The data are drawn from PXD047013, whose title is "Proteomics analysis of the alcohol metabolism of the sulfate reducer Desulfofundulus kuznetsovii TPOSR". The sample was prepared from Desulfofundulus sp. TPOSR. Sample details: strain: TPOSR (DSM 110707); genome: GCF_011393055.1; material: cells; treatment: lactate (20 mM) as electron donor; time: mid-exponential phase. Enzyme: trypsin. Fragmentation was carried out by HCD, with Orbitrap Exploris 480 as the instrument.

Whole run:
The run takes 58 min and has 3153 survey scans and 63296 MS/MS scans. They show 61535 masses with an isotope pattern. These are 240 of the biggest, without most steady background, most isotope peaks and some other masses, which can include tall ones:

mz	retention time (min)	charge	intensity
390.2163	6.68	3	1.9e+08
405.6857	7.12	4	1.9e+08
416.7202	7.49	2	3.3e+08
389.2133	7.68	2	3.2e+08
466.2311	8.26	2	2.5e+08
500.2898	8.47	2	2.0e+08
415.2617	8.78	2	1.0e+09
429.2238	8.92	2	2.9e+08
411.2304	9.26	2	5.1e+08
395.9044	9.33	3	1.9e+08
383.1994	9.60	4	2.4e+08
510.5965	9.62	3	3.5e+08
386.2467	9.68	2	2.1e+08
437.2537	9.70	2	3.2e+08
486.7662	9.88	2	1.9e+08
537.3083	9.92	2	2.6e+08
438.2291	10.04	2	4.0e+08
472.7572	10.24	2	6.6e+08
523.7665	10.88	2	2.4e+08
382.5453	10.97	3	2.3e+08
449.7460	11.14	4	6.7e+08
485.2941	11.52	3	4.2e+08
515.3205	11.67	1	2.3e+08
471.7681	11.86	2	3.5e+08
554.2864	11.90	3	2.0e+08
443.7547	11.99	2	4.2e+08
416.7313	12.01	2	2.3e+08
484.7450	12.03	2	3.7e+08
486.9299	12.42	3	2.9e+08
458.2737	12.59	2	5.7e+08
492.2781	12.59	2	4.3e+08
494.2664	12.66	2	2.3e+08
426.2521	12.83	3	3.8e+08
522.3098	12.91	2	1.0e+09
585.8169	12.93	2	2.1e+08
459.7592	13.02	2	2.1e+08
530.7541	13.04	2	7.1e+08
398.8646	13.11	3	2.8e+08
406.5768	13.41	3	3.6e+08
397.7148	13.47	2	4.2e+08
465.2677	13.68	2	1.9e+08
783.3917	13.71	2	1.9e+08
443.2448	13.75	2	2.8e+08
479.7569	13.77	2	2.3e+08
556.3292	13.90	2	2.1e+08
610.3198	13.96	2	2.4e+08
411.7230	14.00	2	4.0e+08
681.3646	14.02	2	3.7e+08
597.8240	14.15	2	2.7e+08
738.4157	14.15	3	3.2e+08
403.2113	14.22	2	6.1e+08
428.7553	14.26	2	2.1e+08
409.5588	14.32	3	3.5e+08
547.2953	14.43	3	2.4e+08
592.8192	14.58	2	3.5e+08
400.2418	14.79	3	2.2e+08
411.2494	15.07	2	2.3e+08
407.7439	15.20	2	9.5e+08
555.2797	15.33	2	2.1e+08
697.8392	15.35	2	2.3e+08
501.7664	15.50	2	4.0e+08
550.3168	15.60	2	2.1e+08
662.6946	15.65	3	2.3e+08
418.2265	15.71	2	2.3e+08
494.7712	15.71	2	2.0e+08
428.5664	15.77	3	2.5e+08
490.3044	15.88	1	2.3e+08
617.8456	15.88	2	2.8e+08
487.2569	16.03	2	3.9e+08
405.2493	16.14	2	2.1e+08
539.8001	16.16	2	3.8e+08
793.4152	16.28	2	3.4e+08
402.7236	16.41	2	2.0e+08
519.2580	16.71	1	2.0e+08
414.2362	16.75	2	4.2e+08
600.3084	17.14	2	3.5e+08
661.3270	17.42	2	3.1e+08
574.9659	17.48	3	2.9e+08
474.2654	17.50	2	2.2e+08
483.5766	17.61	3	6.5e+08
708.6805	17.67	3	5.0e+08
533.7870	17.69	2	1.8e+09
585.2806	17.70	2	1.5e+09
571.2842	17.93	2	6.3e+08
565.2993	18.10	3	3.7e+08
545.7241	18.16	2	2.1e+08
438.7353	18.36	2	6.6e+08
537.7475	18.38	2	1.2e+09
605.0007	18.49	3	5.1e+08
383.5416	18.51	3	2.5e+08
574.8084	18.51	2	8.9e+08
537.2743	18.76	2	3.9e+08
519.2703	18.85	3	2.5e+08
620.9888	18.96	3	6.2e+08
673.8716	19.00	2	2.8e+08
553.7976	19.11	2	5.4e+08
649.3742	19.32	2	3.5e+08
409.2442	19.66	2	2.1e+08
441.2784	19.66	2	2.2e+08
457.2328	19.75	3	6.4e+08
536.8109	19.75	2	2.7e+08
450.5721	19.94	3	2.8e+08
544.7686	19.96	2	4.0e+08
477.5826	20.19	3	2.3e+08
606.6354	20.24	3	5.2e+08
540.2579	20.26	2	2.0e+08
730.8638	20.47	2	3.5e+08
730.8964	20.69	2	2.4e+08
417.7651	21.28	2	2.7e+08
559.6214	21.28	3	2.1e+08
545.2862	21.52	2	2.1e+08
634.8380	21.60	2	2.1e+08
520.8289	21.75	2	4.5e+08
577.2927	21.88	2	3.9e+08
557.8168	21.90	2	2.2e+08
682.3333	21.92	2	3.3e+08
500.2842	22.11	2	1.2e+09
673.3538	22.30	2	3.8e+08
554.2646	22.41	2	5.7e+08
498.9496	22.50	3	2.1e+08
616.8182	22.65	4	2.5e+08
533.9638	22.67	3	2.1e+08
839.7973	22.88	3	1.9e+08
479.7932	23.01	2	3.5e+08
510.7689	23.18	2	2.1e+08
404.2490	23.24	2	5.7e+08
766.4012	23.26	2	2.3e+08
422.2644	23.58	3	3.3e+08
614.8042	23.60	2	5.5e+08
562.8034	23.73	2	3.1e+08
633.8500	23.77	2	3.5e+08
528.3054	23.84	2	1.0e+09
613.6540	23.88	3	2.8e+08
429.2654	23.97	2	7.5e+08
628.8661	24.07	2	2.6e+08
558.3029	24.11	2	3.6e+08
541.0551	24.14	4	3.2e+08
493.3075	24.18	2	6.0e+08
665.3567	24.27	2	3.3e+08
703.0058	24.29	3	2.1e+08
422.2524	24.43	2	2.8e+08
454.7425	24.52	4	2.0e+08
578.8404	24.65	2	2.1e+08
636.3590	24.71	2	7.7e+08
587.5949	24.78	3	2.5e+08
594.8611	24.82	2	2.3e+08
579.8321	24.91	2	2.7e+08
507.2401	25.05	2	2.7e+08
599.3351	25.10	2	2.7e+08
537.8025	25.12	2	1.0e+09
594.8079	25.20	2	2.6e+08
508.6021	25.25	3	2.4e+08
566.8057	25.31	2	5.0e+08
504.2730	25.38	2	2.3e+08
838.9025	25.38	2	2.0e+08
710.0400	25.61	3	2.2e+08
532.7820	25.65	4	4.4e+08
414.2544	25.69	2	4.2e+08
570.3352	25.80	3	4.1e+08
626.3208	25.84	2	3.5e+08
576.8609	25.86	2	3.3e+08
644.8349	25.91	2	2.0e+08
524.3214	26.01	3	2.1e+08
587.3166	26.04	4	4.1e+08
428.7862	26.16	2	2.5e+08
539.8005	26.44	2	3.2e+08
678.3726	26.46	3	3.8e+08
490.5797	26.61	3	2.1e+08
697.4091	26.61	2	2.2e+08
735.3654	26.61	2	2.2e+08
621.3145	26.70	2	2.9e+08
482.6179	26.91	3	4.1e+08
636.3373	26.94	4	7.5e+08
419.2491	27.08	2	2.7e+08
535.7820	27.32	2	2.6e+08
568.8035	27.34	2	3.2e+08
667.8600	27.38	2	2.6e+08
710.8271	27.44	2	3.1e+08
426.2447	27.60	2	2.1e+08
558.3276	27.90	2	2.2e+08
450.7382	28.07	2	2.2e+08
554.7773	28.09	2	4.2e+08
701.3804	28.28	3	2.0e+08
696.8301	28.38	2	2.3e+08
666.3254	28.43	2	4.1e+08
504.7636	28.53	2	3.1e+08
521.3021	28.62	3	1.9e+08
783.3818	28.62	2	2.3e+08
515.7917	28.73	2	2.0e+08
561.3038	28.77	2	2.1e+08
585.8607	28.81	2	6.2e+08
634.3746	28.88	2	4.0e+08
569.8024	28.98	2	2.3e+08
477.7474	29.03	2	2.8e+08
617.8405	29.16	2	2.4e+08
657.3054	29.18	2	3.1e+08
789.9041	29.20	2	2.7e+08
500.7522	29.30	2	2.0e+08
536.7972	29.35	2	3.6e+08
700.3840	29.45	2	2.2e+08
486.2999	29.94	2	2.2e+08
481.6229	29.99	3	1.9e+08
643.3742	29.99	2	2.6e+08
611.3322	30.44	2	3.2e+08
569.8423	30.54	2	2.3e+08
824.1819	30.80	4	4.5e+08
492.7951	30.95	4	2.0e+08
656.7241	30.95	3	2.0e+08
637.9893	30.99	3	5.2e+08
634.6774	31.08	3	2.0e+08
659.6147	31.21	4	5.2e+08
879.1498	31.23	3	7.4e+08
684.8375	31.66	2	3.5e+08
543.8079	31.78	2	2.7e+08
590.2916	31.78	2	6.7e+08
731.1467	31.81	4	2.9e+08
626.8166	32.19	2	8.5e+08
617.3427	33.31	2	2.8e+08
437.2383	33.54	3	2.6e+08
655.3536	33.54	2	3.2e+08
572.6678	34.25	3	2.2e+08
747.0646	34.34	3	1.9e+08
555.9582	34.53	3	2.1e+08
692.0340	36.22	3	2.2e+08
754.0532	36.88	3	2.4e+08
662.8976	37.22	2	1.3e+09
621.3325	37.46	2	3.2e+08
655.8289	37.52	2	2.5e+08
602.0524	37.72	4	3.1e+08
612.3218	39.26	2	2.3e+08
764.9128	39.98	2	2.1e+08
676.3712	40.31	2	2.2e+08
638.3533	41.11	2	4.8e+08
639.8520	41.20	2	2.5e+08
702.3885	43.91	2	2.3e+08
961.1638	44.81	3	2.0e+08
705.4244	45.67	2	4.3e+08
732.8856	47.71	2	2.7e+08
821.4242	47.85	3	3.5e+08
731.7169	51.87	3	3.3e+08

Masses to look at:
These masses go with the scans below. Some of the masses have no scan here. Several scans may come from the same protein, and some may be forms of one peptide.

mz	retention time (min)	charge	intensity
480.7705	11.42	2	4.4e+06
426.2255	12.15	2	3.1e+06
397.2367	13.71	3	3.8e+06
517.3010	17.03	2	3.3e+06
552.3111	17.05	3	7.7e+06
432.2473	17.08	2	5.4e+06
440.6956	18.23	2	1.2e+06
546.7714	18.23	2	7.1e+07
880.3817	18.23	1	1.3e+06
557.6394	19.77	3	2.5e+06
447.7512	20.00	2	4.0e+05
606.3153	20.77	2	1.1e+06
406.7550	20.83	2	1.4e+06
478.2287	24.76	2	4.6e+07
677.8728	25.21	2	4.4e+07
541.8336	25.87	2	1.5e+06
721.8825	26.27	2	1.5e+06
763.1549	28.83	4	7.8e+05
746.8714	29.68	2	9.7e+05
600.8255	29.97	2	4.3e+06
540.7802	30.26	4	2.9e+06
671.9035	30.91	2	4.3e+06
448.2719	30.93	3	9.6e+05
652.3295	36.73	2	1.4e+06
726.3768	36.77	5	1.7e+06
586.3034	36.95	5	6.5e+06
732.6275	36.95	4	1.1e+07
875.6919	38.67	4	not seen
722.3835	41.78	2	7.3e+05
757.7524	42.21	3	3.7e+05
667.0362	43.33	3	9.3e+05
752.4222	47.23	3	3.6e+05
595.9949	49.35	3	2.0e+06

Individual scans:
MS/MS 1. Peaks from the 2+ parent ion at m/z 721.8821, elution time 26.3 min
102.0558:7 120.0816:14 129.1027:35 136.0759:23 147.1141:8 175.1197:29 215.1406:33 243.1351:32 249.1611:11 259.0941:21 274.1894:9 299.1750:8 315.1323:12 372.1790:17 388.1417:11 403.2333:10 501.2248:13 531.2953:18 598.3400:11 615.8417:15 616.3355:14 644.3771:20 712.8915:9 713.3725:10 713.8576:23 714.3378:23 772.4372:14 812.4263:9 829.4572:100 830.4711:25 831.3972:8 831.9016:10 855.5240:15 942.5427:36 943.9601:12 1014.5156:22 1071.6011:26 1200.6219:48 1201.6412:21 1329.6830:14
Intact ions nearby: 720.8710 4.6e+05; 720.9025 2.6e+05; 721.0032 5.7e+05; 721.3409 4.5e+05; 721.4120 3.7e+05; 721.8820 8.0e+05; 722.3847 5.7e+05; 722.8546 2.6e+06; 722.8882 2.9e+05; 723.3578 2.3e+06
Peaks accounted for:
ion	m/z
y1	175.12
y2	274.19
y3	403.23
y4	531.30
y5	644.38
y6	772.44
y7	829.46
y8	942.54
y10	1200.62
y11	1329.68
b2	243.14
b3	372.18
b4	501.22
y7-NH3	812.43
a2	215.14
parent-NH3(2+)	713.37
internal-EE	259.09
internal-LGQ	299.18
imm. E	102.06
ID: IEEELGQLQEVR - 99%
Protein: GTP 3',8-cyclase (moaA, A0A1M6ACG8, Desulfofundulus thermosubterraneus)

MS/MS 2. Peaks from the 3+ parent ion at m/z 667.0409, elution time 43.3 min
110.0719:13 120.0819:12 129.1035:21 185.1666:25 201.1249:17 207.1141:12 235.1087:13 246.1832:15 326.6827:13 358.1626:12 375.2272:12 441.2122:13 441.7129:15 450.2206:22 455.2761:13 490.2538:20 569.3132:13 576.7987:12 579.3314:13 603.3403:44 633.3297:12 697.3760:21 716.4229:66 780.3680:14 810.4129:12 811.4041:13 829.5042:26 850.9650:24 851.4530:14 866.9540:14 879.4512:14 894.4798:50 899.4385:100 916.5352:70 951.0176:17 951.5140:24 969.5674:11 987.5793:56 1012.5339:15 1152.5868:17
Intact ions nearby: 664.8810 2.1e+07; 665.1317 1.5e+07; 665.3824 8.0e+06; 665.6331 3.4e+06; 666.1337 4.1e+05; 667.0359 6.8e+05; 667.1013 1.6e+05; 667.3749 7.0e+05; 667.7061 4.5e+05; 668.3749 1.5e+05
Peaks accounted for:
ion	m/z
y2	246.18
y3	375.23
y4	490.25
y5	603.34
y6	716.42
y7	829.50
y8	916.54
y9	987.58
b4	455.28
b5	569.31
b7	697.38
b9	899.44
b9(2+)	450.22
b10	1012.53
y1-H2O	129.10
y9-H2O	969.57
b9-H2O(2+)	441.21
b9-NH3(2+)	441.71
b12-H2O	1152.59
b12-H2O(2+)	576.80
b13-H2O(2+)	633.33
internal-SL	201.12
internal-LDE	358.16
ID: GRQINGASDLASLLLDEVK - 90%
Protein: Aminotransferase (SAMN02745219_00479, A0A1M6BQT0, Desulfofundulus thermosubterraneus)

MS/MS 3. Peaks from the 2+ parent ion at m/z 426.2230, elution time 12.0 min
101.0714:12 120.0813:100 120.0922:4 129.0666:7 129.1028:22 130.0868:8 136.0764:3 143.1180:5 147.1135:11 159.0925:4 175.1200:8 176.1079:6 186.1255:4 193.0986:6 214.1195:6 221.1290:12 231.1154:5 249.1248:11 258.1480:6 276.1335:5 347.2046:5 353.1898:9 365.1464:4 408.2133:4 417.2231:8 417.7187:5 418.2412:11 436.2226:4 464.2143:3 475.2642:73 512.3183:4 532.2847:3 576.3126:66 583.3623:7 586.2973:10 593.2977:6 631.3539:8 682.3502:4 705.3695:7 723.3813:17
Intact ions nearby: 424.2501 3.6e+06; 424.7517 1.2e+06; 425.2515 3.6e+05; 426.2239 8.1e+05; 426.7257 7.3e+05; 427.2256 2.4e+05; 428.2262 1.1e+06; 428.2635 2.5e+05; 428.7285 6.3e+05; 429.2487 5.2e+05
Peaks accounted for:
ion	m/z
y1	175.12
y3	347.20
y4	418.24
y5	475.26
y6	576.31
y7	723.38
b2	129.07
b3	276.13
y7-H2O	705.37
y7-H2O(2+)	353.19
a2	101.07
parent-H2O(2+)	417.22
internal-FT-CO	221.13
internal-FT-H2O	231.12
internal-FT	249.12
imm. F	120.08
ID: GAFTGATAR - 99%
Protein: Stage 0 sporulation protein A homolog (SAMN02745219_00277, A0A1M6B257, Desulfofundulus thermosubterraneus)

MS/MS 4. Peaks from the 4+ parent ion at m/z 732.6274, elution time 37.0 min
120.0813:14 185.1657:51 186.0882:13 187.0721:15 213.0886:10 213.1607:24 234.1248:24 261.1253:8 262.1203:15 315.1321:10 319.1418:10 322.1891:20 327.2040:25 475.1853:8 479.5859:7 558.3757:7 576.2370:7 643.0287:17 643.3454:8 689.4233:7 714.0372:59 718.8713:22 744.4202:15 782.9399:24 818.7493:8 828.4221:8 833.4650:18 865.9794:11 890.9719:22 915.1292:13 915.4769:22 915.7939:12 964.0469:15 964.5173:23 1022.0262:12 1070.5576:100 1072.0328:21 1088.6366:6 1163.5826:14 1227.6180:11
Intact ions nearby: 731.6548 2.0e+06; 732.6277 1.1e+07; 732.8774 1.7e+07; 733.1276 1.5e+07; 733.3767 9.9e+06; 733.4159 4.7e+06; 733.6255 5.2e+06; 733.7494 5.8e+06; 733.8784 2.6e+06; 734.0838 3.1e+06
Peaks accounted for:
ion	m/z
y5	558.38
y6	689.42
y10	1088.64
y14(2+)	782.94
y15(2+)	833.47
y16(2+)	890.97
y17(2+)	964.52
y17(3+)	643.35
y18(2+)	1022.03
y19(2+)	1070.56
y19(3+)	714.04
y21(2+)	1163.58
y23(2+)	1227.62
y23(3+)	818.75
b2	213.16
b3	327.20
a2	185.17
internal-GAG	186.09
internal-GE	187.07
internal-PD	213.09
internal-NF-CO	234.12
internal-NF	262.12
internal-GAGE	315.13
internal-NFG	319.14
internal-PDFD	475.19
internal-PDFDT	576.24
imm. F	120.08
ID: VINFGAGEPDFDTPEHIKEAAMAAIRK - 99%
Protein: Aminotransferase (SAMN02745219_00479, A0A1M6BQT0, Desulfofundulus thermosubterraneus)

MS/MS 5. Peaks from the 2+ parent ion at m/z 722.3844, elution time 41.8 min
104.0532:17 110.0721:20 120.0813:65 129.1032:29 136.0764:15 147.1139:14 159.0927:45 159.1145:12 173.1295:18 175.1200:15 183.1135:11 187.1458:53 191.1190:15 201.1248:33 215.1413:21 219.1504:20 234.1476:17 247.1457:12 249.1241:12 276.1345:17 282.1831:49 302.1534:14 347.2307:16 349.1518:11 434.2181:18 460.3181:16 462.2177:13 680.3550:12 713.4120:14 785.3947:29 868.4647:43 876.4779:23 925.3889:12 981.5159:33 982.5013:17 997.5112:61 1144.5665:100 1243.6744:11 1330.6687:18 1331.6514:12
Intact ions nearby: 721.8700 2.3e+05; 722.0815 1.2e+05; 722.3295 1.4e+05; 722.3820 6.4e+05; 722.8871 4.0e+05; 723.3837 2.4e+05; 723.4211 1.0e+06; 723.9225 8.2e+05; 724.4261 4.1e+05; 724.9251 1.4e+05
Peaks accounted for: no ion series assigned
ID: no reliable match

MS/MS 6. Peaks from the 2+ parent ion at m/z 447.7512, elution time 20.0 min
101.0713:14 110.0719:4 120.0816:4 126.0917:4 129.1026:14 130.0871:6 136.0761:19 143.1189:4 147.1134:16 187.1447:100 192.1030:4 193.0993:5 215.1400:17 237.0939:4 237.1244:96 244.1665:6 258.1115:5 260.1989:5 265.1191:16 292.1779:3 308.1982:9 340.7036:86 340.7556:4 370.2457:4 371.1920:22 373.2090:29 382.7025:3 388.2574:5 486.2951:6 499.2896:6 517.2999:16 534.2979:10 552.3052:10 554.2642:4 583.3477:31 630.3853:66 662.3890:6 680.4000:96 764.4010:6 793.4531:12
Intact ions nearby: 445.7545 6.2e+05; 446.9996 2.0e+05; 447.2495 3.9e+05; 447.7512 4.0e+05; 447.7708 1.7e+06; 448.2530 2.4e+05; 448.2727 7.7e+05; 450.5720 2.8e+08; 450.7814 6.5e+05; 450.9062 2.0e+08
Peaks accounted for:
ion	m/z
y1	147.11
y2	260.20
y3	388.26
y4	517.30
y5	630.39
y6	793.45
b2	265.12
y1-H2O	129.10
y1-NH3	130.09
y3-H2O	370.25
y4-H2O	499.29
a2	237.12
internal-LEQ	371.19
imm. Q	101.07
imm. Y	136.08
ID: TYLEQIK - 99%
Protein: Aminotransferase (SAMN02745219_00479, A0A1M6BQT0, Desulfofundulus thermosubterraneus)

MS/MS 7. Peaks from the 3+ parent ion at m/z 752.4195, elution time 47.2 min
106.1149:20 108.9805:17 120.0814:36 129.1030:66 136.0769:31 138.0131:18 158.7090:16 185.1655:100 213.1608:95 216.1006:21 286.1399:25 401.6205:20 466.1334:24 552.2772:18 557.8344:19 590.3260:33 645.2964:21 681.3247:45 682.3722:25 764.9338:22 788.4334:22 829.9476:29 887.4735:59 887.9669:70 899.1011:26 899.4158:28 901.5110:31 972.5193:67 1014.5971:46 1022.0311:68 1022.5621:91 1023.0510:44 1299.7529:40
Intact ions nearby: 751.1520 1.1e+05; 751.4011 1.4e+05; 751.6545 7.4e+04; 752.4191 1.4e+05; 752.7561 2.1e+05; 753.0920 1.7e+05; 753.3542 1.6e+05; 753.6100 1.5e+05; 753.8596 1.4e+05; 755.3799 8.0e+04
Peaks accounted for:
ion	m/z
y7	788.43
y8	901.51
y9	1014.60
y12	1299.75
y15(2+)	829.95
y16(2+)	887.47
y18(2+)	972.52
y19(2+)	1022.03
b2	213.16
y1-H2O	129.10
a2	185.17
internal-GID	286.14
ID: VLVGIDMEVGEVLLADRLGEK - 90%
Protein: Putative GTP cyclohydrolase 1 type 2, NIF3 family (SAMN02745219_01371, A0A1M6F5F7, Desulfofundulus thermosubterraneus)

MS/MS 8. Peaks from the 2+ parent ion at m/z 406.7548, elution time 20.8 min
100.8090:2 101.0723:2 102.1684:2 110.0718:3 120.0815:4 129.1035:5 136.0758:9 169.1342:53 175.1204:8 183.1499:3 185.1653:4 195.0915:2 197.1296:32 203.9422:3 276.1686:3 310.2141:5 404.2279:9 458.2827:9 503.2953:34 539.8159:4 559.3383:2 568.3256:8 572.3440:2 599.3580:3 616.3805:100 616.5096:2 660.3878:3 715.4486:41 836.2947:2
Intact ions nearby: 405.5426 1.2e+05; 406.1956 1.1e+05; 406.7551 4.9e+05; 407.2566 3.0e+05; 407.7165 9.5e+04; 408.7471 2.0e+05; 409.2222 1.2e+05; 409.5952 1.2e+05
Peaks accounted for:
ion	m/z
y1	175.12
y2	276.17
y3	404.23
y4	503.30
y5	616.38
y6	715.45
b2	197.13
b3	310.21
y5-NH3	599.36
a2	169.13
imm. Q	101.07
ID: PVIVQTR - 99%
Protein: Aminotransferase (SAMN02745219_00479, A0A1M6BQT0, Desulfofundulus thermosubterraneus)

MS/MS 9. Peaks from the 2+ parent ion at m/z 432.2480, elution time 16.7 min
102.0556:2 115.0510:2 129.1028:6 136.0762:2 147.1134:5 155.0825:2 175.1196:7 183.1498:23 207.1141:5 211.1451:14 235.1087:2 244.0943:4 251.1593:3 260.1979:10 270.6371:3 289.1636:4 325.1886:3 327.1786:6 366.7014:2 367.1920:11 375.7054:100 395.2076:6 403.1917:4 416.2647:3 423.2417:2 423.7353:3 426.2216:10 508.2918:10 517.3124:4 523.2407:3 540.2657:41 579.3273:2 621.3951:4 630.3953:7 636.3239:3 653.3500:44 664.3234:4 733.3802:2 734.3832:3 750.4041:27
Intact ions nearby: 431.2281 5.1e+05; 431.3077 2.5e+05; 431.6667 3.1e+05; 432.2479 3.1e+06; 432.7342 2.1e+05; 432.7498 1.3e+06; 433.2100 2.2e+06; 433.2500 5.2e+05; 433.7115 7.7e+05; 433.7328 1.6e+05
Peaks accounted for:
ion	m/z
y1	175.12
y2	289.16
y3	426.22
y4	540.27
y4(2+)	270.64
y5	653.35
y5(2+)	327.18
y6	750.40
y6(2+)	375.71
b2	211.15
y4-NH3	523.24
y5-NH3	636.32
y6-NH3	733.38
y6-NH3(2+)	367.19
a2	183.15
parent-H2O(2+)	423.24
parent-NH3(2+)	423.74
internal-PLN	325.19
ID: LPLNHNR - 99%
Protein: Putative GTP cyclohydrolase 1 type 2, NIF3 family (SAMN02745219_01371, A0A1M6F5F7, Desulfofundulus thermosubterraneus)

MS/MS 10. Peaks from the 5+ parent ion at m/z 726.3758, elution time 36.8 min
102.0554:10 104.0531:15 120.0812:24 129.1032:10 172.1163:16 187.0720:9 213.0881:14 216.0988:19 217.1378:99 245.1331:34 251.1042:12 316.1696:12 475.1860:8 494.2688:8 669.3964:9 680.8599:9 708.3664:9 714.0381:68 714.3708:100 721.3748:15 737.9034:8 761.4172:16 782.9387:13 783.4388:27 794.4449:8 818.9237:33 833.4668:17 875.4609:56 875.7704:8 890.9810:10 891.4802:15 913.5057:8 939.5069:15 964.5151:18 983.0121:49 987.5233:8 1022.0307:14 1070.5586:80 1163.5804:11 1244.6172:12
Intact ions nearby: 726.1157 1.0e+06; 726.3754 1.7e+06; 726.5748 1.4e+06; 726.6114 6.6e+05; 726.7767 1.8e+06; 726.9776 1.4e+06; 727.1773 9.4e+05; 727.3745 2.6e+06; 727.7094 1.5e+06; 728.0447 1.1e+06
Compared with scan 4, the neutral mass is about 700.36 Da heavier. The peaks in common include that scan's y14(2+), y15(2+), y16(2+), y17(2+), y18(2+), y19(2+), y19(3+) and y21(2+). Moved by the same mass: that scan's b2 to 913.51 (b9 here).
Peaks accounted for:
ion	m/z
y14(2+)	782.94
y15(2+)	833.47
y16(2+)	890.98
y17(2+)	964.52
y18(2+)	1022.03
y19(2+)	1070.56
y19(3+)	714.04
y21(2+)	1163.58
b2	245.13
b3	316.17
b9	913.51
y1-H2O	129.10
a2	217.14
internal-GE	187.07
internal-PD	213.09
internal-PDFD	475.19
imm. E	102.06
imm. M	104.05
imm. F	120.08
y19(3+) isotope	714.37
y16(2+) isotope	891.48
ID: MIAAGEKVINFGAGEPDFDTPEHIKEAAMAAIRK - 90%
Protein: Aminotransferase (SAMN02745219_00479, A0A1M6BQT0, Desulfofundulus thermosubterraneus)

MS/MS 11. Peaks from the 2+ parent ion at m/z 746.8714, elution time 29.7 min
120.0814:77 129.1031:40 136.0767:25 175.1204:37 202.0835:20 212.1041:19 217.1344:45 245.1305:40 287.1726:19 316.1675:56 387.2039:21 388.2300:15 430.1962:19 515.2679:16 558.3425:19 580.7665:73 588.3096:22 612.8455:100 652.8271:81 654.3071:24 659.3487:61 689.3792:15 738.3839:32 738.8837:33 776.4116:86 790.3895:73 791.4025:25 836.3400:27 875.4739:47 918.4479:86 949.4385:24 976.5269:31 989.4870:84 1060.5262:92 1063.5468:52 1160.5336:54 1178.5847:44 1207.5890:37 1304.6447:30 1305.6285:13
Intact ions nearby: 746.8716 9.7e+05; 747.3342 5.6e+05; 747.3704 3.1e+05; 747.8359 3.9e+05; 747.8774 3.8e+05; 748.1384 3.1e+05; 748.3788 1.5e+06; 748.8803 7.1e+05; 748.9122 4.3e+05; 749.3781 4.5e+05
Peaks accounted for:
ion	m/z
y1	175.12
y5	558.34
y6	689.38
y7	776.41
y8	875.47
y9	976.53
y10	1063.55
y11	1178.58
b3	202.08
b5	430.20
ID: SGGLDSTVSMAQALR - 90%
Protein: 7-cyano-7-deazaguanine synthase (queC, A0A1M6DGX9, Desulfofundulus thermosubterraneus)

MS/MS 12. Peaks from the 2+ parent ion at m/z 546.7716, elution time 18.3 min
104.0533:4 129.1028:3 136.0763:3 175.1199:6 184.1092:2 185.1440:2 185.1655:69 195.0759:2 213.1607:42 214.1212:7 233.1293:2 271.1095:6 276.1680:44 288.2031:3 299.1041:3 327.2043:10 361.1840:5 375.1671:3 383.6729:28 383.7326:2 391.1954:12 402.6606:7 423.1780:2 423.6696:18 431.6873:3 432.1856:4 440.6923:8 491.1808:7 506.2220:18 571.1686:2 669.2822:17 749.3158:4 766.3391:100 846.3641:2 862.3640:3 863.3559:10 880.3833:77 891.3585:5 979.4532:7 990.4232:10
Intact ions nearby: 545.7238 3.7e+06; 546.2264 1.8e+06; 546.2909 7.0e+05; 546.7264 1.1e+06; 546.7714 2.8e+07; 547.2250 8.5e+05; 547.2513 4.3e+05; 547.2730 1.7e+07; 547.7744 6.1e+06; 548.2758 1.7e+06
Peaks accounted for:
ion	m/z
y1	175.12
y2	276.17
y3	391.20
y4	506.22
y5	669.28
y6	766.34
y6(2+)	383.67
y7	880.38
y7(2+)	440.69
y8	979.45
b2	213.16
b3	327.20
y6-NH3	749.32
y7-NH3	863.36
y7-H2O(2+)	431.69
y7-NH3(2+)	432.19
a2	185.17
internal-VN	214.12
internal-NPY	375.17
internal-PYDD	491.18
imm. Y	136.08
ID: LVNPYDDTR - 99%
Protein: Putative GTP cyclohydrolase 1 type 2, NIF3 family (SAMN02745219_01371, A0A1M6F5F7, Desulfofundulus thermosubterraneus)

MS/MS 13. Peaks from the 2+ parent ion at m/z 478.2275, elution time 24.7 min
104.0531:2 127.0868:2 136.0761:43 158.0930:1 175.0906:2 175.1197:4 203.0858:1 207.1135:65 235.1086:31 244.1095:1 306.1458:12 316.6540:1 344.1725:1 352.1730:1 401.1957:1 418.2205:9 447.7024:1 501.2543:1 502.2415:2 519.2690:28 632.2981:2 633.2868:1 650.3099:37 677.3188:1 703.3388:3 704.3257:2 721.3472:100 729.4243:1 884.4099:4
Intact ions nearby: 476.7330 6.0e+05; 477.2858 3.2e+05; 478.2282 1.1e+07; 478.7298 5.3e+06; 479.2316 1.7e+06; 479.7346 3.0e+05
Peaks accounted for:
ion	m/z
y1	175.12
y3	418.22
y4	519.27
y5	650.31
y6	721.35
y7	884.41
b2	235.11
b3	306.15
y1-NH3	158.09
y2-NH3	344.17
y3-NH3	401.20
y4-H2O	501.25
y4-NH3	502.24
y5-H2O	632.30
y5-NH3	633.29
y5-H2O(2+)	316.65
y6-H2O	703.34
y6-NH3	704.33
y6-H2O(2+)	352.17
a2	207.11
internal-AM-CO	175.09
internal-AM	203.09
internal-GW	244.11
imm. M	104.05
imm. Y	136.08
ID: AYAMTGWR - 99%
Protein: Aminotransferase (SAMN02745219_00479, A0A1M6BQT0, Desulfofundulus thermosubterraneus)

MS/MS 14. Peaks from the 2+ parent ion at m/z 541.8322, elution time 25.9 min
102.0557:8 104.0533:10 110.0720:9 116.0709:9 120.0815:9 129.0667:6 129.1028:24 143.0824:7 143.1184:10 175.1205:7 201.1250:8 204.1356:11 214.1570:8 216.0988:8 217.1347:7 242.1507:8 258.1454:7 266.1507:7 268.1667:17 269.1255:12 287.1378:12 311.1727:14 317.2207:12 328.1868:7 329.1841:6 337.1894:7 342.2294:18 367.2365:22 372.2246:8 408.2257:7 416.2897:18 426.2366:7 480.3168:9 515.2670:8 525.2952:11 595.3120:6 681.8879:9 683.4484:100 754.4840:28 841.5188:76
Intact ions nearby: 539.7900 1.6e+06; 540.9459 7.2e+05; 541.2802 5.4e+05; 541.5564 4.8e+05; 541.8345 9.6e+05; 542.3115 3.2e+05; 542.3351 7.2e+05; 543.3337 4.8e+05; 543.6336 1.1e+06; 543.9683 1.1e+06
Peaks accounted for:
ion	m/z
y2	204.14
y3	317.22
y4	416.29
y7	683.45
y7(2+)	342.23
y8	754.48
y9	841.52
b2	129.07
b3	242.15
b4	329.18
y1-H2O	129.10
b4-H2O	311.17
a3	214.16
internal-IS	201.13
internal-GIS	258.15
internal-PAV	268.17
internal-PAVV	367.24
ID: AGISAPAVVLGK - 99%
Protein: ABC-2 type transport system permease protein (SAMN02745219_02156, A0A1M6HZP4, Desulfofundulus thermosubterraneus)

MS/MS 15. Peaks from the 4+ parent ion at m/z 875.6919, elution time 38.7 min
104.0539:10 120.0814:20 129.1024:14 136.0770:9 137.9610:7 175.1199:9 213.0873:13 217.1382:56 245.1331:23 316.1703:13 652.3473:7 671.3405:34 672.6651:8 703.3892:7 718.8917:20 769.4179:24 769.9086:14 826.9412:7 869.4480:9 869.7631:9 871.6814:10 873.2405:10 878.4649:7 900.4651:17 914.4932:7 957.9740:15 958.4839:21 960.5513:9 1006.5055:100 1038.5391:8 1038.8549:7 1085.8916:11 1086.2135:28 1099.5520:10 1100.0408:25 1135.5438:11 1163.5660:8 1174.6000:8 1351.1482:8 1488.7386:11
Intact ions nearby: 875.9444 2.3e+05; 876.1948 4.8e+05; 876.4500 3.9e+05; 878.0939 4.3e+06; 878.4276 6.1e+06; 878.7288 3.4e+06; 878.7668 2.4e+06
Compared with scan 10, the neutral mass is about 128.10 Da lighter. The peaks in common include scan 10's b2 and b3. Shifted by that mass, divided by the ion's charge: that scan's y14(2+) to 718.89 (y13(2+) here), y15(2+) to 769.42 (y14(2+) here), y16(2+) to 826.94 (y15(2+) here), y17(2+) to 900.47 (y16(2+) here), y18(2+) to 957.97 (y17(2+) here).
Peaks accounted for:
ion	m/z
y1	175.12
y7	703.39
y13(2+)	718.89
y14(2+)	769.42
y15(2+)	826.94
y16(2+)	900.47
y17(2+)	957.97
y18(2+)	1006.51
y18(3+)	671.34
y20(2+)	1099.55
y22(2+)	1163.57
y31(3+)	1085.89
b2	245.13
b3	316.17
b15	1488.74
a2	217.14
internal-PD	213.09
imm. M	104.05
imm. F	120.08
y17(2+) isotope	958.48
ID: MIAAGEKVINFGAGEPDFDTPEHIKEAAMAAIR - 90%
Protein: Aminotransferase (SAMN02745219_00479, A0A1M6BQT0, Desulfofundulus thermosubterraneus)

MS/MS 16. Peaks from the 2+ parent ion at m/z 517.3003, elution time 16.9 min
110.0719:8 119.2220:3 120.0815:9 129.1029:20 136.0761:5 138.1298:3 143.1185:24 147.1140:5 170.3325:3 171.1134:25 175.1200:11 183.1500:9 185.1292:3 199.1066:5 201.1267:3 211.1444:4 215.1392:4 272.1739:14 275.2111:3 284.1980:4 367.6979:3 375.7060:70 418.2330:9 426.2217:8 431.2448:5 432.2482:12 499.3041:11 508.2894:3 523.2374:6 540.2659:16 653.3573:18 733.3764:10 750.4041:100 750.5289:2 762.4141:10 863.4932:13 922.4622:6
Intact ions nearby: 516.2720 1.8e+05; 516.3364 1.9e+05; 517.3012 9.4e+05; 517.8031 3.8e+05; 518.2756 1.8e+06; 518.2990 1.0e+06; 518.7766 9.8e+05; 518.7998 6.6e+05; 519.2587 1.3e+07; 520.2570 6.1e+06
Compared with scan 9, this peptide measures about 170.10 Da heavier. The peaks in common include scan 9's y1, y3, y4, y5, y6 and y6(2+).
Peaks accounted for:
ion	m/z
y1	175.12
y3	426.22
y4	540.27
y5	653.36
y6	750.40
y6(2+)	375.71
y7	863.49
y7(2+)	432.25
b2	171.11
b3	284.20
y4-NH3	523.24
y6-NH3	733.38
a2	143.12
internal-LP-CO	183.15
internal-LP	211.14
imm. H	110.07
ID: GILPLNHNR - 70% or GLLPLNHNR - 30%
Leucine and isoleucine cannot be told apart here.
Protein: Putative GTP cyclohydrolase 1 type 2, NIF3 family (SAMN02745219_01371, A0A1M6F5F7, Desulfofundulus thermosubterraneus)

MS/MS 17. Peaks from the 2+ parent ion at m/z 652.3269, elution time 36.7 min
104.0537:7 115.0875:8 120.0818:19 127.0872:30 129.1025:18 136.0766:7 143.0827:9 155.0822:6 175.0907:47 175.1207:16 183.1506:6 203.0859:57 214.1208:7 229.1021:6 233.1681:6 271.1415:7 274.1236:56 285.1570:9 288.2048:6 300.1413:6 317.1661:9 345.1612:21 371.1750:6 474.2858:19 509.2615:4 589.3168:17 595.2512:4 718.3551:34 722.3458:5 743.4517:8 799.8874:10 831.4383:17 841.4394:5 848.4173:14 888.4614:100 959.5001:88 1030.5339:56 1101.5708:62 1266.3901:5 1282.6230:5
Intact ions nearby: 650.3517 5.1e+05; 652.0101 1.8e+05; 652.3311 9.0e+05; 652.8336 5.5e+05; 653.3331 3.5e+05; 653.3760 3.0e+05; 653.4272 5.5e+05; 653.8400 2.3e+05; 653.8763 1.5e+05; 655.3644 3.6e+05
Peaks accounted for:
ion	m/z
y1	175.12
y4	589.32
y5	718.36
y6	831.44
y7	888.46
y8	959.50
y9	1030.53
y10	1101.57
b2	203.09
b3	274.12
b4	345.16
a2	175.09
a4	317.17
internal-AA-CO	115.09
internal-AA	143.08
internal-AAA	214.12
internal-AAAG	271.14
imm. M	104.05
ID: AMAAAGLED[Methyl]WVR - 50% or AMAAAGLEDWVR[Methyl] - 15% or another sequence or form - 35%
These differ only in where the modification sits.
Protein: 7-cyano-7-deazaguanine synthase (queC, A0A1M6DGX9, Desulfofundulus thermosubterraneus), if the peptide is right

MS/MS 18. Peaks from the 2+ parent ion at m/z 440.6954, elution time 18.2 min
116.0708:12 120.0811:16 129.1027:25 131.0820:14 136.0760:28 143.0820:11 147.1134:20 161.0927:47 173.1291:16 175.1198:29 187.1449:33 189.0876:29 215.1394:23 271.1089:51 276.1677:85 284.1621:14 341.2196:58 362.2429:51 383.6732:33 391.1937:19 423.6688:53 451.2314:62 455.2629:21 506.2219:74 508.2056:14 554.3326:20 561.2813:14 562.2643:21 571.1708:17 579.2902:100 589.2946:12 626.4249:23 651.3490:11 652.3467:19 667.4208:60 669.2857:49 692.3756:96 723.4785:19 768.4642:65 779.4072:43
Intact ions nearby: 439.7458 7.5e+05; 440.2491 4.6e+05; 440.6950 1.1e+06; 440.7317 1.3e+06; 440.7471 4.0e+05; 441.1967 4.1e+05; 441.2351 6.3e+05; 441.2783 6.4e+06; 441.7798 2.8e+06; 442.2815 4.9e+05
Compared with scan 12, the neutral mass is about 212.15 Da lighter. The two peak together, so the shorter may have broken off the longer in the ion source. Recurring here: that scan's y1, y2, y3, y4, y5 and y6(2+).
Peaks accounted for:
ion	m/z
y1	175.12
y2	276.17
y3	391.19
y4	506.22
y5	669.29
y6(2+)	383.67
imm. Y	136.08
ID: NPYDDTR - 99%
Protein: Putative GTP cyclohydrolase 1 type 2, NIF3 family (SAMN02745219_01371, A0A1M6F5F7, Desulfofundulus thermosubterraneus)

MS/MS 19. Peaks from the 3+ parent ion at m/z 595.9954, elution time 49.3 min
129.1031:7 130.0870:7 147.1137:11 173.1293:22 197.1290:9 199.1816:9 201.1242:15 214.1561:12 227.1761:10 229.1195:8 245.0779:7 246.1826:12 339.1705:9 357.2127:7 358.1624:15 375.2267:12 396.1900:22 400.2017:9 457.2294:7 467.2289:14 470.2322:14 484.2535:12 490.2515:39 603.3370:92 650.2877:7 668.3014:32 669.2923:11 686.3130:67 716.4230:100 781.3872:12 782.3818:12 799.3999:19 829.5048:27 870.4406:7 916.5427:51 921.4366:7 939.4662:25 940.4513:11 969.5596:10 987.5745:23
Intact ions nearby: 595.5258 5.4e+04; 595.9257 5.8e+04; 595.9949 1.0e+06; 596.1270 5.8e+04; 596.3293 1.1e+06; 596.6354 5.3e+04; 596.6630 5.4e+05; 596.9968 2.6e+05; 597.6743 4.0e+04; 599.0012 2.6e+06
Compared with scan 2, the neutral mass is about 213.14 Da lighter. The peaks in common include scan 2's y2, y3, y4, y5, y6, y7, y8 and y9. Moved by the same mass: that scan's b9 to 686.31 (b7 here), b10 to 799.40 (b8 here).
Peaks accounted for:
ion	m/z
y1	147.11
y2	246.18
y3	375.23
y4	490.25
y5	603.34
y6	716.42
y7	829.50
y8	916.54
y9	987.57
b5	484.25
b7	686.31
b8	799.40
b9	870.44
y1-H2O	129.10
y1-NH3	130.09
y3-H2O	357.21
y9-H2O	969.56
b3-NH3	339.17
b4-NH3	396.19
b5-NH3	467.23
b7-H2O	668.30
b7-NH3	669.29
b8-H2O	781.39
b8-NH3	782.38
b10-H2O	939.47
b10-NH3	940.45
a2	214.16
internal-SL-CO	173.13
internal-LL-CO	199.18
internal-SL	201.12
internal-LL	227.18
internal-DL	229.12
internal-DE	245.08
internal-LDE	358.16
internal-LDEV	457.23
ID: QINGASDLASLLLDEVK - 99%
Protein: Aminotransferase (SAMN02745219_00479, A0A1M6BQT0, Desulfofundulus thermosubterraneus)

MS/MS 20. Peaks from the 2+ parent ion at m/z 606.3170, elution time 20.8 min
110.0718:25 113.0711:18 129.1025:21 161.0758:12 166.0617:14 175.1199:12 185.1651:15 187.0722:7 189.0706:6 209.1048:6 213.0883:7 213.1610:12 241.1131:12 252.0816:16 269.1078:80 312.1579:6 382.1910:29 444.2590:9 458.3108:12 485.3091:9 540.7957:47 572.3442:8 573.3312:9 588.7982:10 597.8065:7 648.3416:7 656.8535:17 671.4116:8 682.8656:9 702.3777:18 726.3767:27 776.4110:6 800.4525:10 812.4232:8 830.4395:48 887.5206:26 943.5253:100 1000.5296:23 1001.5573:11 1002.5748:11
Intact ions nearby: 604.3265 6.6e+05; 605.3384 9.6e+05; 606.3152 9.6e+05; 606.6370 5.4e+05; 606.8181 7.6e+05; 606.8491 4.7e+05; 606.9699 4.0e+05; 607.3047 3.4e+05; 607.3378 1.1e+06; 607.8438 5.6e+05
Peaks accounted for:
ion	m/z
y1	175.12
y4	458.31
y6	702.38
y7	830.44
y8	943.53
y9(2+)	540.80
b2	269.11
b3	382.19
y7-H2O	812.42
a2	241.11
parent-NH3(2+)	597.81
internal-VL-CO	185.17
internal-VL	213.16
imm. H	110.07
ID: MHLQEDVLAR - 99%
Protein: Putative GTP cyclohydrolase 1 type 2, NIF3 family (SAMN02745219_01371, A0A1M6F5F7, Desulfofundulus thermosubterraneus)

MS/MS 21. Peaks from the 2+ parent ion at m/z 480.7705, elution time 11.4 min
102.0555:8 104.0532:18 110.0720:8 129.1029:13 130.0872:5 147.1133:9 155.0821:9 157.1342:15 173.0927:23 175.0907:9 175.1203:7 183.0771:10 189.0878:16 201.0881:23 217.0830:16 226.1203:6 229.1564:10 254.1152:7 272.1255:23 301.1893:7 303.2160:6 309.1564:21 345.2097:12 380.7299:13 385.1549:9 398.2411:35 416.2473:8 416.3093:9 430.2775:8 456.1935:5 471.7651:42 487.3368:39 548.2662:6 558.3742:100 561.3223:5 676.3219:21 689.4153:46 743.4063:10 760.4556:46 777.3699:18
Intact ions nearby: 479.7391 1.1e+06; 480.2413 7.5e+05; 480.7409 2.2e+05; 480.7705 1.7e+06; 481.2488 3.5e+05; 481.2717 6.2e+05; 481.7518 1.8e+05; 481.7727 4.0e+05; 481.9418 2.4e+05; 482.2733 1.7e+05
Peaks accounted for:
ion	m/z
y1	147.11
y2	303.22
y4	487.34
y5	558.37
y6	689.42
y6(2+)	345.21
y7	760.46
y7(2+)	380.73
y8(2+)	416.25
b2	201.09
b3	272.13
y1-H2O	129.10
y1-NH3	130.09
b2-H2O	183.08
b3-H2O	254.12
b4-H2O	385.15
b5-H2O	456.19
a1	102.06
a2	173.09
parent-H2O(2+)	471.77
imm. M	104.05
ID: EAAMAAIRK - 99%
Protein: Aminotransferase (SAMN02745219_00479, A0A1M6BQT0, Desulfofundulus thermosubterraneus)

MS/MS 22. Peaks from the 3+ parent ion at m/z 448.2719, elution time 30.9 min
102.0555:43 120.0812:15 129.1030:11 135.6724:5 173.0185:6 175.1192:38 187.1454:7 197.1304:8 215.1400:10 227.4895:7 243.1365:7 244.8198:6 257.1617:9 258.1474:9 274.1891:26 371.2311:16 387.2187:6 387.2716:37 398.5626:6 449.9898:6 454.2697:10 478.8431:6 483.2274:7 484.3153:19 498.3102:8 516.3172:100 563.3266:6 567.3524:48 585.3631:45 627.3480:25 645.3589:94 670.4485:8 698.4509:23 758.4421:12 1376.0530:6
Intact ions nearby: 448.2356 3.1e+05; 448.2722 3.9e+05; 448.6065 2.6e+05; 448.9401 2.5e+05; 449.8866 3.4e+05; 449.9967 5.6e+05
Peaks accounted for:
ion	m/z
y1	175.12
y2	274.19
y3	387.27
y4	516.32
y5	645.36
y6	758.44
b2	258.15
b3	371.23
b4	484.32
b5	585.36
b6	698.45
y2-NH3	257.16
y4-H2O	498.31
y5-H2O	627.35
b5-H2O	567.35
a6	670.45
internal-LT-CO	187.15
internal-LT-H2O	197.13
internal-LT	215.14
internal-EI	243.14
imm. E	102.06
ID: KEILTLEEIVR - 99%
Protein: GTP 3',8-cyclase (moaA, A0A1M6ACG8, Desulfofundulus thermosubterraneus)

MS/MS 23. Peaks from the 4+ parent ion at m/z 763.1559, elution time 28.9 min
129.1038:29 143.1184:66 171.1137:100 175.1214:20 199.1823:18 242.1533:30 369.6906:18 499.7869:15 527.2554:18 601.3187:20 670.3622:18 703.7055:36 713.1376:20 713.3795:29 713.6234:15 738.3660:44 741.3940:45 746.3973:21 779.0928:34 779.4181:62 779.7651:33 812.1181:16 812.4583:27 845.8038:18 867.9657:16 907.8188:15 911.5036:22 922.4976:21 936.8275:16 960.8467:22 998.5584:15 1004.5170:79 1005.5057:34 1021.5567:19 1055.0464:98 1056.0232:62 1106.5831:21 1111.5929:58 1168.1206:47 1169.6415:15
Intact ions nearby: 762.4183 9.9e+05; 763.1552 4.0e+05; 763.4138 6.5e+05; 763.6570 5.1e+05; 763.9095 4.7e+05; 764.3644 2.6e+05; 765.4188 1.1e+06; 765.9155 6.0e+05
Peaks accounted for:
ion	m/z
y1	175.12
y5	601.32
y6	738.37
y6(2+)	369.69
y8	922.50
y9	1021.56
y17(2+)	867.97
y18(2+)	911.50
y20(2+)	1004.52
y21(2+)	1055.05
y21(3+)	703.71
y22(2+)	1111.59
y22(3+)	741.39
y23(2+)	1168.12
y23(3+)	779.09
y24(3+)	812.12
y25(3+)	845.80
y27(3+)	907.82
y28(3+)	936.83
b2	171.11
b3	242.15
a2	143.12
y24(3+) isotope	812.46
ID: VAASDATVLITGESGTGKEVAAVAIHQNSPR - 90%
Protein: Stage 0 sporulation protein A homolog (SAMN02745219_00277, A0A1M6B257, Desulfofundulus thermosubterraneus)

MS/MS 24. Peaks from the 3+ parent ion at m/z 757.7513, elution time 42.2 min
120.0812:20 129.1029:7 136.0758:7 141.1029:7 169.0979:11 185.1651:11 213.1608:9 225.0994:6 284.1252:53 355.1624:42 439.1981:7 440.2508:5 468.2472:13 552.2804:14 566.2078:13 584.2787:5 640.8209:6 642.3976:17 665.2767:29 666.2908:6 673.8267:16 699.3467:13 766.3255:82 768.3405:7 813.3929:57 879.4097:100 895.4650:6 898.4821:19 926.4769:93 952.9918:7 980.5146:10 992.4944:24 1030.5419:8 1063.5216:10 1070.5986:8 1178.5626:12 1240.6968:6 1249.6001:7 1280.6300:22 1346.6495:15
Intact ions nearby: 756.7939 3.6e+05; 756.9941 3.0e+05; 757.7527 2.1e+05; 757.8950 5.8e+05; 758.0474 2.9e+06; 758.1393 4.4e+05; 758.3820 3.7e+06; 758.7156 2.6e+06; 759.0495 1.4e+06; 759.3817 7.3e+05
Against scan 7, this peptide measures about 16.00 Da heavier. Shared peaks include scan 7's b2. Moved by the same mass, divided by the ion's charge: that scan's y16(2+) to 895.47, y18(2+) to 980.51.
Peaks accounted for:
ion	m/z
y16(2+)	895.47
y18(2+)	980.51
b2	213.16
y1-H2O	129.10
a2	185.17
ID: VLVGIDM[Oxidation]EVGEVLLADRLGEK - 60% or another sequence or form - 40%
Protein: Putative GTP cyclohydrolase 1 type 2, NIF3 family (SAMN02745219_01371, A0A1M6F5F7, Desulfofundulus thermosubterraneus), if the peptide is right

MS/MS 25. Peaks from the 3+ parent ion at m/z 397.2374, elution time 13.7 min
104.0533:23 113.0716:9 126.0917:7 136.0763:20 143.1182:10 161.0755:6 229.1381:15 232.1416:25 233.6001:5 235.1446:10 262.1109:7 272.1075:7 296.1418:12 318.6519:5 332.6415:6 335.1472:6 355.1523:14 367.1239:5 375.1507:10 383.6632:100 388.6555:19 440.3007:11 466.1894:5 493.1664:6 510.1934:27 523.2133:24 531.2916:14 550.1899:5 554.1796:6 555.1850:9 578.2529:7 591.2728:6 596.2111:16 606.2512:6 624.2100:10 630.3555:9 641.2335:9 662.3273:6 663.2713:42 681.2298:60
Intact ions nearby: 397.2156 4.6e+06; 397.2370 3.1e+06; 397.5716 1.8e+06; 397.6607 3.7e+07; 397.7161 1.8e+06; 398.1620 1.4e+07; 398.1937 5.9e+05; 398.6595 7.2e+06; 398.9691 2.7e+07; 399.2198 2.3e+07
Peaks accounted for:
ion	m/z
b4	440.30
ID: RGILPLNHNR - 40% or RGLLPLNHNR - 15% or another sequence or form - 45%
Leucine and isoleucine cannot be told apart here.
Protein: Putative GTP cyclohydrolase 1 type 2, NIF3 family (SAMN02745219_01371, A0A1M6F5F7, Desulfofundulus thermosubterraneus), if the peptide is right

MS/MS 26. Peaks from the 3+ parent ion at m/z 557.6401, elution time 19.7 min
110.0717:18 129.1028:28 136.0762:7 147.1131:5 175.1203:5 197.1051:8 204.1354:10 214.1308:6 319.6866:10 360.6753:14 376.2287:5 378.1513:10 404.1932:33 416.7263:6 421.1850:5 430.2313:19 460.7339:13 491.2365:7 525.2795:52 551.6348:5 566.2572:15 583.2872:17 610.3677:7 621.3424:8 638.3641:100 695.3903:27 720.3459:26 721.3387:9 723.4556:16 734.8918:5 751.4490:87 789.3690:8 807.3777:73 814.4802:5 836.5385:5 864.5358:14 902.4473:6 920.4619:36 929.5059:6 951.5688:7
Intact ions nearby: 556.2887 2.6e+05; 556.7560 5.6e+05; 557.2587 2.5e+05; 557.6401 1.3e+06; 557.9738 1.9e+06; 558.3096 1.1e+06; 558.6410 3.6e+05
Peaks accounted for:
ion	m/z
y1	147.11
y2	204.14
y4	430.23
y5	583.29
y6	720.35
y6(2+)	360.68
y7	807.38
y7(2+)	404.19
y8	920.46
y8(2+)	460.73
b2	214.13
b5	525.28
b6	638.36
b6(2+)	319.69
b7	751.45
b7(2+)	376.23
b8	864.54
b9	951.57
b11(2+)	621.34
y1-H2O	129.10
y5-NH3	566.26
y7-H2O	789.37
y8-H2O	902.45
b2-NH3	197.11
a6	610.37
a7	723.46
a8	836.54
parent-H2O(3+)	551.63
internal-SHH[Oxidation]	378.15
internal-ISHH[Oxidation]	491.24
imm. H	110.07
ID: GRPVDLIISHH[Oxidation]PEGK - 85% or another sequence or form - 15%
Protein: a variant or close relative of Putative GTP cyclohydrolase 1 type 2, NIF3 family (SAMN02745219_01371, A0A1M6F5F7, Desulfofundulus thermosubterraneus)

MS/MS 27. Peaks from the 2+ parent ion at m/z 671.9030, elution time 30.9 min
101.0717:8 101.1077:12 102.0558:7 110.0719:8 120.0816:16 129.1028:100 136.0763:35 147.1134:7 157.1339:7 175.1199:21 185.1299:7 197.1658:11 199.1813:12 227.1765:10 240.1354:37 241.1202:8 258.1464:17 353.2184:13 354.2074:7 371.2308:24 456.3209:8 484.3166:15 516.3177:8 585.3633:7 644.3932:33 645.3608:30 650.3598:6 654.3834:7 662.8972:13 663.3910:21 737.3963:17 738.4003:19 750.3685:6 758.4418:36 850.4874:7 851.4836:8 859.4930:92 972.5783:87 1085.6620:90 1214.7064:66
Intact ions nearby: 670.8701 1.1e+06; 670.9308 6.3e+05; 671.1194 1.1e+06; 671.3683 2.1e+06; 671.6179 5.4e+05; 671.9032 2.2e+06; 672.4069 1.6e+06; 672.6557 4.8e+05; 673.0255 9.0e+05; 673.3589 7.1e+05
Same neutral mass as scan 22, at another charge and at about the same time. Shared peaks include that scan's b2, b3, b4, b5, y1, y4, y5 and y6.
Peaks accounted for:
ion	m/z
y1	175.12
y4	516.32
y5	645.36
y6	758.44
y7	859.49
y8	972.58
y9	1085.66
y10	1214.71
b2	258.15
b3	371.23
b4	484.32
b5	585.36
b2-H2O	240.14
b2-NH3	241.12
b3-H2O	353.22
b3-NH3	354.21
a1	101.11
a4	456.32
parent-H2O(2+)	662.90
parent-NH3(2+)	663.39
internal-IL-CO	199.18
internal-IL	227.18
imm. E	102.06
ID: KEILTLEEIVR - 99%
Protein: GTP 3',8-cyclase (moaA, A0A1M6ACG8, Desulfofundulus thermosubterraneus)

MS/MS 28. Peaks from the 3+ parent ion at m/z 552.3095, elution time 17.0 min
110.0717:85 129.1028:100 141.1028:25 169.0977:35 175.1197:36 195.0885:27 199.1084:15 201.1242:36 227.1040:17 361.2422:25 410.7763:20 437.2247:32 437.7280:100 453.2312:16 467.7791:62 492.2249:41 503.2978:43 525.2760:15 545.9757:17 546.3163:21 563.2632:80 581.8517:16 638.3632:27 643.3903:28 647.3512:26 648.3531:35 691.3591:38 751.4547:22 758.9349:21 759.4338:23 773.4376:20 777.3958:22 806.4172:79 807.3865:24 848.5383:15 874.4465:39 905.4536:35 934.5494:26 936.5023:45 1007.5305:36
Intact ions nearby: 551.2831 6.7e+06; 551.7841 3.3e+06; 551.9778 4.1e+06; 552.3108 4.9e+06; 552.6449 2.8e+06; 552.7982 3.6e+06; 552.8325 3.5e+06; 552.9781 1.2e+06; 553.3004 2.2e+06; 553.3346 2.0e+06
Peaks accounted for:
ion	m/z
y1	175.12
y4	492.22
y5	563.26
y6	691.36
y8	905.45
y8(2+)	453.23
y14(2+)	758.93
b2	195.09
b8	848.54
b11(2+)	581.85
parent-H2O(3+)	545.98
imm. H	110.07
y14(2+) isotope	759.43
ID: HGLKVTLVDKAAMDR selected as M+1 - 90%
Protein: Adenylylsulfate reductase subunit A (SAMN02745219_03058, A0A1M6L506, Desulfofundulus thermosubterraneus)

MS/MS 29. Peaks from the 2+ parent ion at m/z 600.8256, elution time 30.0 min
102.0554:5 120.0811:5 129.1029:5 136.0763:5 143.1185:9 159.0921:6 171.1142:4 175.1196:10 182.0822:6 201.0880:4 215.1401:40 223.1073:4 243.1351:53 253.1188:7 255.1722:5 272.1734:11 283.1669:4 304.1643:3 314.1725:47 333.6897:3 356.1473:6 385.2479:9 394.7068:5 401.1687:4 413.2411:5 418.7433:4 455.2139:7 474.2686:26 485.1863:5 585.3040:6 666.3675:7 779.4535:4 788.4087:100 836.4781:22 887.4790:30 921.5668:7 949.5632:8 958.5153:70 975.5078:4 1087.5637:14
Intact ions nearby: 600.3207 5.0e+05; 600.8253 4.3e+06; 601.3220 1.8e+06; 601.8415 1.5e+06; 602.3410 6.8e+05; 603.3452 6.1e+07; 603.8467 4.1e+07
Peaks accounted for:
ion	m/z
y1	175.12
y2	304.16
y4	474.27
y6	788.41
y6(2+)	394.71
y7	887.48
y8	958.52
y9	1087.56
b2	243.14
b3	314.17
b4	413.24
y5-NH3	585.30
a2	215.14
a4	385.25
internal-AV-CO	143.12
internal-AV	171.11
internal-EA	201.09
imm. E	102.06
imm. W	159.09
ID: LEAVWQGIER - 99%
Protein: GTP 3',8-cyclase (moaA, A0A1M6ACG8, Desulfofundulus thermosubterraneus)

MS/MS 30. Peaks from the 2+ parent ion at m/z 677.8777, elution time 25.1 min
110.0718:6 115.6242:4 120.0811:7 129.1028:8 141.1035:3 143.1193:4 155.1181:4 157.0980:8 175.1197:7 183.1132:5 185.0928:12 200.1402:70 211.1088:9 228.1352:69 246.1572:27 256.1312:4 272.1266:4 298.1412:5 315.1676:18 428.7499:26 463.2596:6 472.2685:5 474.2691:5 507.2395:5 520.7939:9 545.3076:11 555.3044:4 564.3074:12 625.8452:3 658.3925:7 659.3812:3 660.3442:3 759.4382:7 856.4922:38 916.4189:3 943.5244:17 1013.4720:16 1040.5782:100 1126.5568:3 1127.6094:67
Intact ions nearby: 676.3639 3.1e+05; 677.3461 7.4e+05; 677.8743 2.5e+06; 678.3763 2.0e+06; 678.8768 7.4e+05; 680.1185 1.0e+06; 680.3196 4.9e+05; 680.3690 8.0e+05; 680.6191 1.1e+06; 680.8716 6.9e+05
Peaks accounted for:
ion	m/z
y1	175.12
y2	246.16
y4	474.27
y5	545.31
y6	658.39
y7	759.44
y8	856.49
y8(2+)	428.75
y9	943.52
y9(2+)	472.27
y10	1040.58
y10(2+)	520.79
y11	1127.61
y11(2+)	564.31
b2	228.14
b3	315.17
y9-H2O(2+)	463.26
y11-H2O(2+)	555.30
b2-NH3	211.11
b3-NH3	298.14
a2	200.14
internal-SP-CO	157.10
internal-SP	185.09
internal-SPS	272.13
ID: NISPSPTLAIDAR - 90%
Protein: Aminotransferase (SAMN02745219_00479, A0A1M6BQT0, Desulfofundulus thermosubterraneus)

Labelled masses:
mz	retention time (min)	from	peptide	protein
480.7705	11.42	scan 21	EAAMAAIRK	Aminotransferase (A0A1M6BQT0)
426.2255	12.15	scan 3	GAFTGATAR	Stage 0 sporulation protein A homolog (A0A1M6B257)
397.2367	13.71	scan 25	RGILPLNHNR (only a guess)	Putative GTP cyclohydrolase 1 type 2, NIF3 family (A0A1M6F5F7), if the peptide is right
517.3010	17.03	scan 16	GILPLNHNR (I or L uncertain)	Putative GTP cyclohydrolase 1 type 2, NIF3 family (A0A1M6F5F7)
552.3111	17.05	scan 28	HGLKVTLVDKAAMDR selected as M+1	Adenylylsulfate reductase subunit A (A0A1M6L506)
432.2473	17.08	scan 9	LPLNHNR	Putative GTP cyclohydrolase 1 type 2, NIF3 family (A0A1M6F5F7)
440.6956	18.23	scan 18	NPYDDTR	Putative GTP cyclohydrolase 1 type 2, NIF3 family (A0A1M6F5F7)
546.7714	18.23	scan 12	LVNPYDDTR	Putative GTP cyclohydrolase 1 type 2, NIF3 family (A0A1M6F5F7)
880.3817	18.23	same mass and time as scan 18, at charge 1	NPYDDTR	Putative GTP cyclohydrolase 1 type 2, NIF3 family (A0A1M6F5F7)
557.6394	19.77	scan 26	GRPVDLIISHH[Oxidation]PEGK	a variant or close relative of Putative GTP cyclohydrolase 1 type 2, NIF3 family (A0A1M6F5F7)
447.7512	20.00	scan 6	TYLEQIK	Aminotransferase (A0A1M6BQT0)
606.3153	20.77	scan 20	MHLQEDVLAR	Putative GTP cyclohydrolase 1 type 2, NIF3 family (A0A1M6F5F7)
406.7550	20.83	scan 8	PVIVQTR	Aminotransferase (A0A1M6BQT0)
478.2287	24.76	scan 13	AYAMTGWR	Aminotransferase (A0A1M6BQT0)
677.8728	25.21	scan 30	NISPSPTLAIDAR	Aminotransferase (A0A1M6BQT0)
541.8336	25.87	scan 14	AGISAPAVVLGK	ABC-2 type transport system permease protein (A0A1M6HZP4)
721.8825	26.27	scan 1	IEEELGQLQEVR	moaA
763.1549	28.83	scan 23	VAASDATVLITGESGTGKEVAAVAIHQNSPR	Stage 0 sporulation protein A homolog (A0A1M6B257)
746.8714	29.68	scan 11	SGGLDSTVSMAQALR	queC
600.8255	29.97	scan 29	LEAVWQGIER	moaA
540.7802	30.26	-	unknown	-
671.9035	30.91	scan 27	KEILTLEEIVR	moaA
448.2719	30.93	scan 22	KEILTLEEIVR	moaA
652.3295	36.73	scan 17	AMAAAGLED[Methyl]WVR (uncertain)	queC, if the peptide is right
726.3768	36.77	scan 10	MIAAGEKVINFGAGEPDFDTPEHIKEAAMAAIRK	Aminotransferase (A0A1M6BQT0)
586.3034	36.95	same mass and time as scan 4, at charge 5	VINFGAGEPDFDTPEHIKEAAMAAIRK	Aminotransferase (A0A1M6BQT0)
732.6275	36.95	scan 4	VINFGAGEPDFDTPEHIKEAAMAAIRK	Aminotransferase (A0A1M6BQT0)
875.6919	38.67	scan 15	MIAAGEKVINFGAGEPDFDTPEHIKEAAMAAIR	Aminotransferase (A0A1M6BQT0)
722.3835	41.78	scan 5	unknown	-
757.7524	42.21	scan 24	VLVGIDM[Oxidation]EVGEVLLADRLGEK (uncertain)	Putative GTP cyclohydrolase 1 type 2, NIF3 family (A0A1M6F5F7), if the peptide is right
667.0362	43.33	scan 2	GRQINGASDLASLLLDEVK	Aminotransferase (A0A1M6BQT0)
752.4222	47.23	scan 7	VLVGIDMEVGEVLLADRLGEK	Putative GTP cyclohydrolase 1 type 2, NIF3 family (A0A1M6F5F7)
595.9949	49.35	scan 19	QINGASDLASLLLDEVK	Aminotransferase (A0A1M6BQT0)

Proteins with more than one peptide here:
- Scans 1, 22, 27 and 29: 3 peptides of GTP 3',8-cyclase (moaA, A0A1M6ACG8, Desulfofundulus thermosubterraneus). These scans cover residues 80-90, 177-186 and 253-264 of its 367 residues.
- Scans 2, 4, 6, 8, 10, 13, 15, 19, 21 and 30: 10 peptides of Aminotransferase (SAMN02745219_00479, A0A1M6BQT0, Desulfofundulus thermosubterraneus). These scans cover residues 9-21, 25-58, 126-132, 138-144, 238-245 and 338-356 of its 397 residues.
- Scans 3 and 23: 2 peptides of Stage 0 sporulation protein A homolog (SAMN02745219_00277, A0A1M6B257, Desulfofundulus thermosubterraneus). These scans cover residues 158-188 and 216-224 of its 450 residues.
- Scans 7, 9, 12, 16, 18, 20 and 26: 7 peptides of Putative GTP cyclohydrolase 1 type 2, NIF3 family (SAMN02745219_01371, A0A1M6F5F7, Desulfofundulus thermosubterraneus) or of its close relatives. Scans 24 and 25 may belong here too.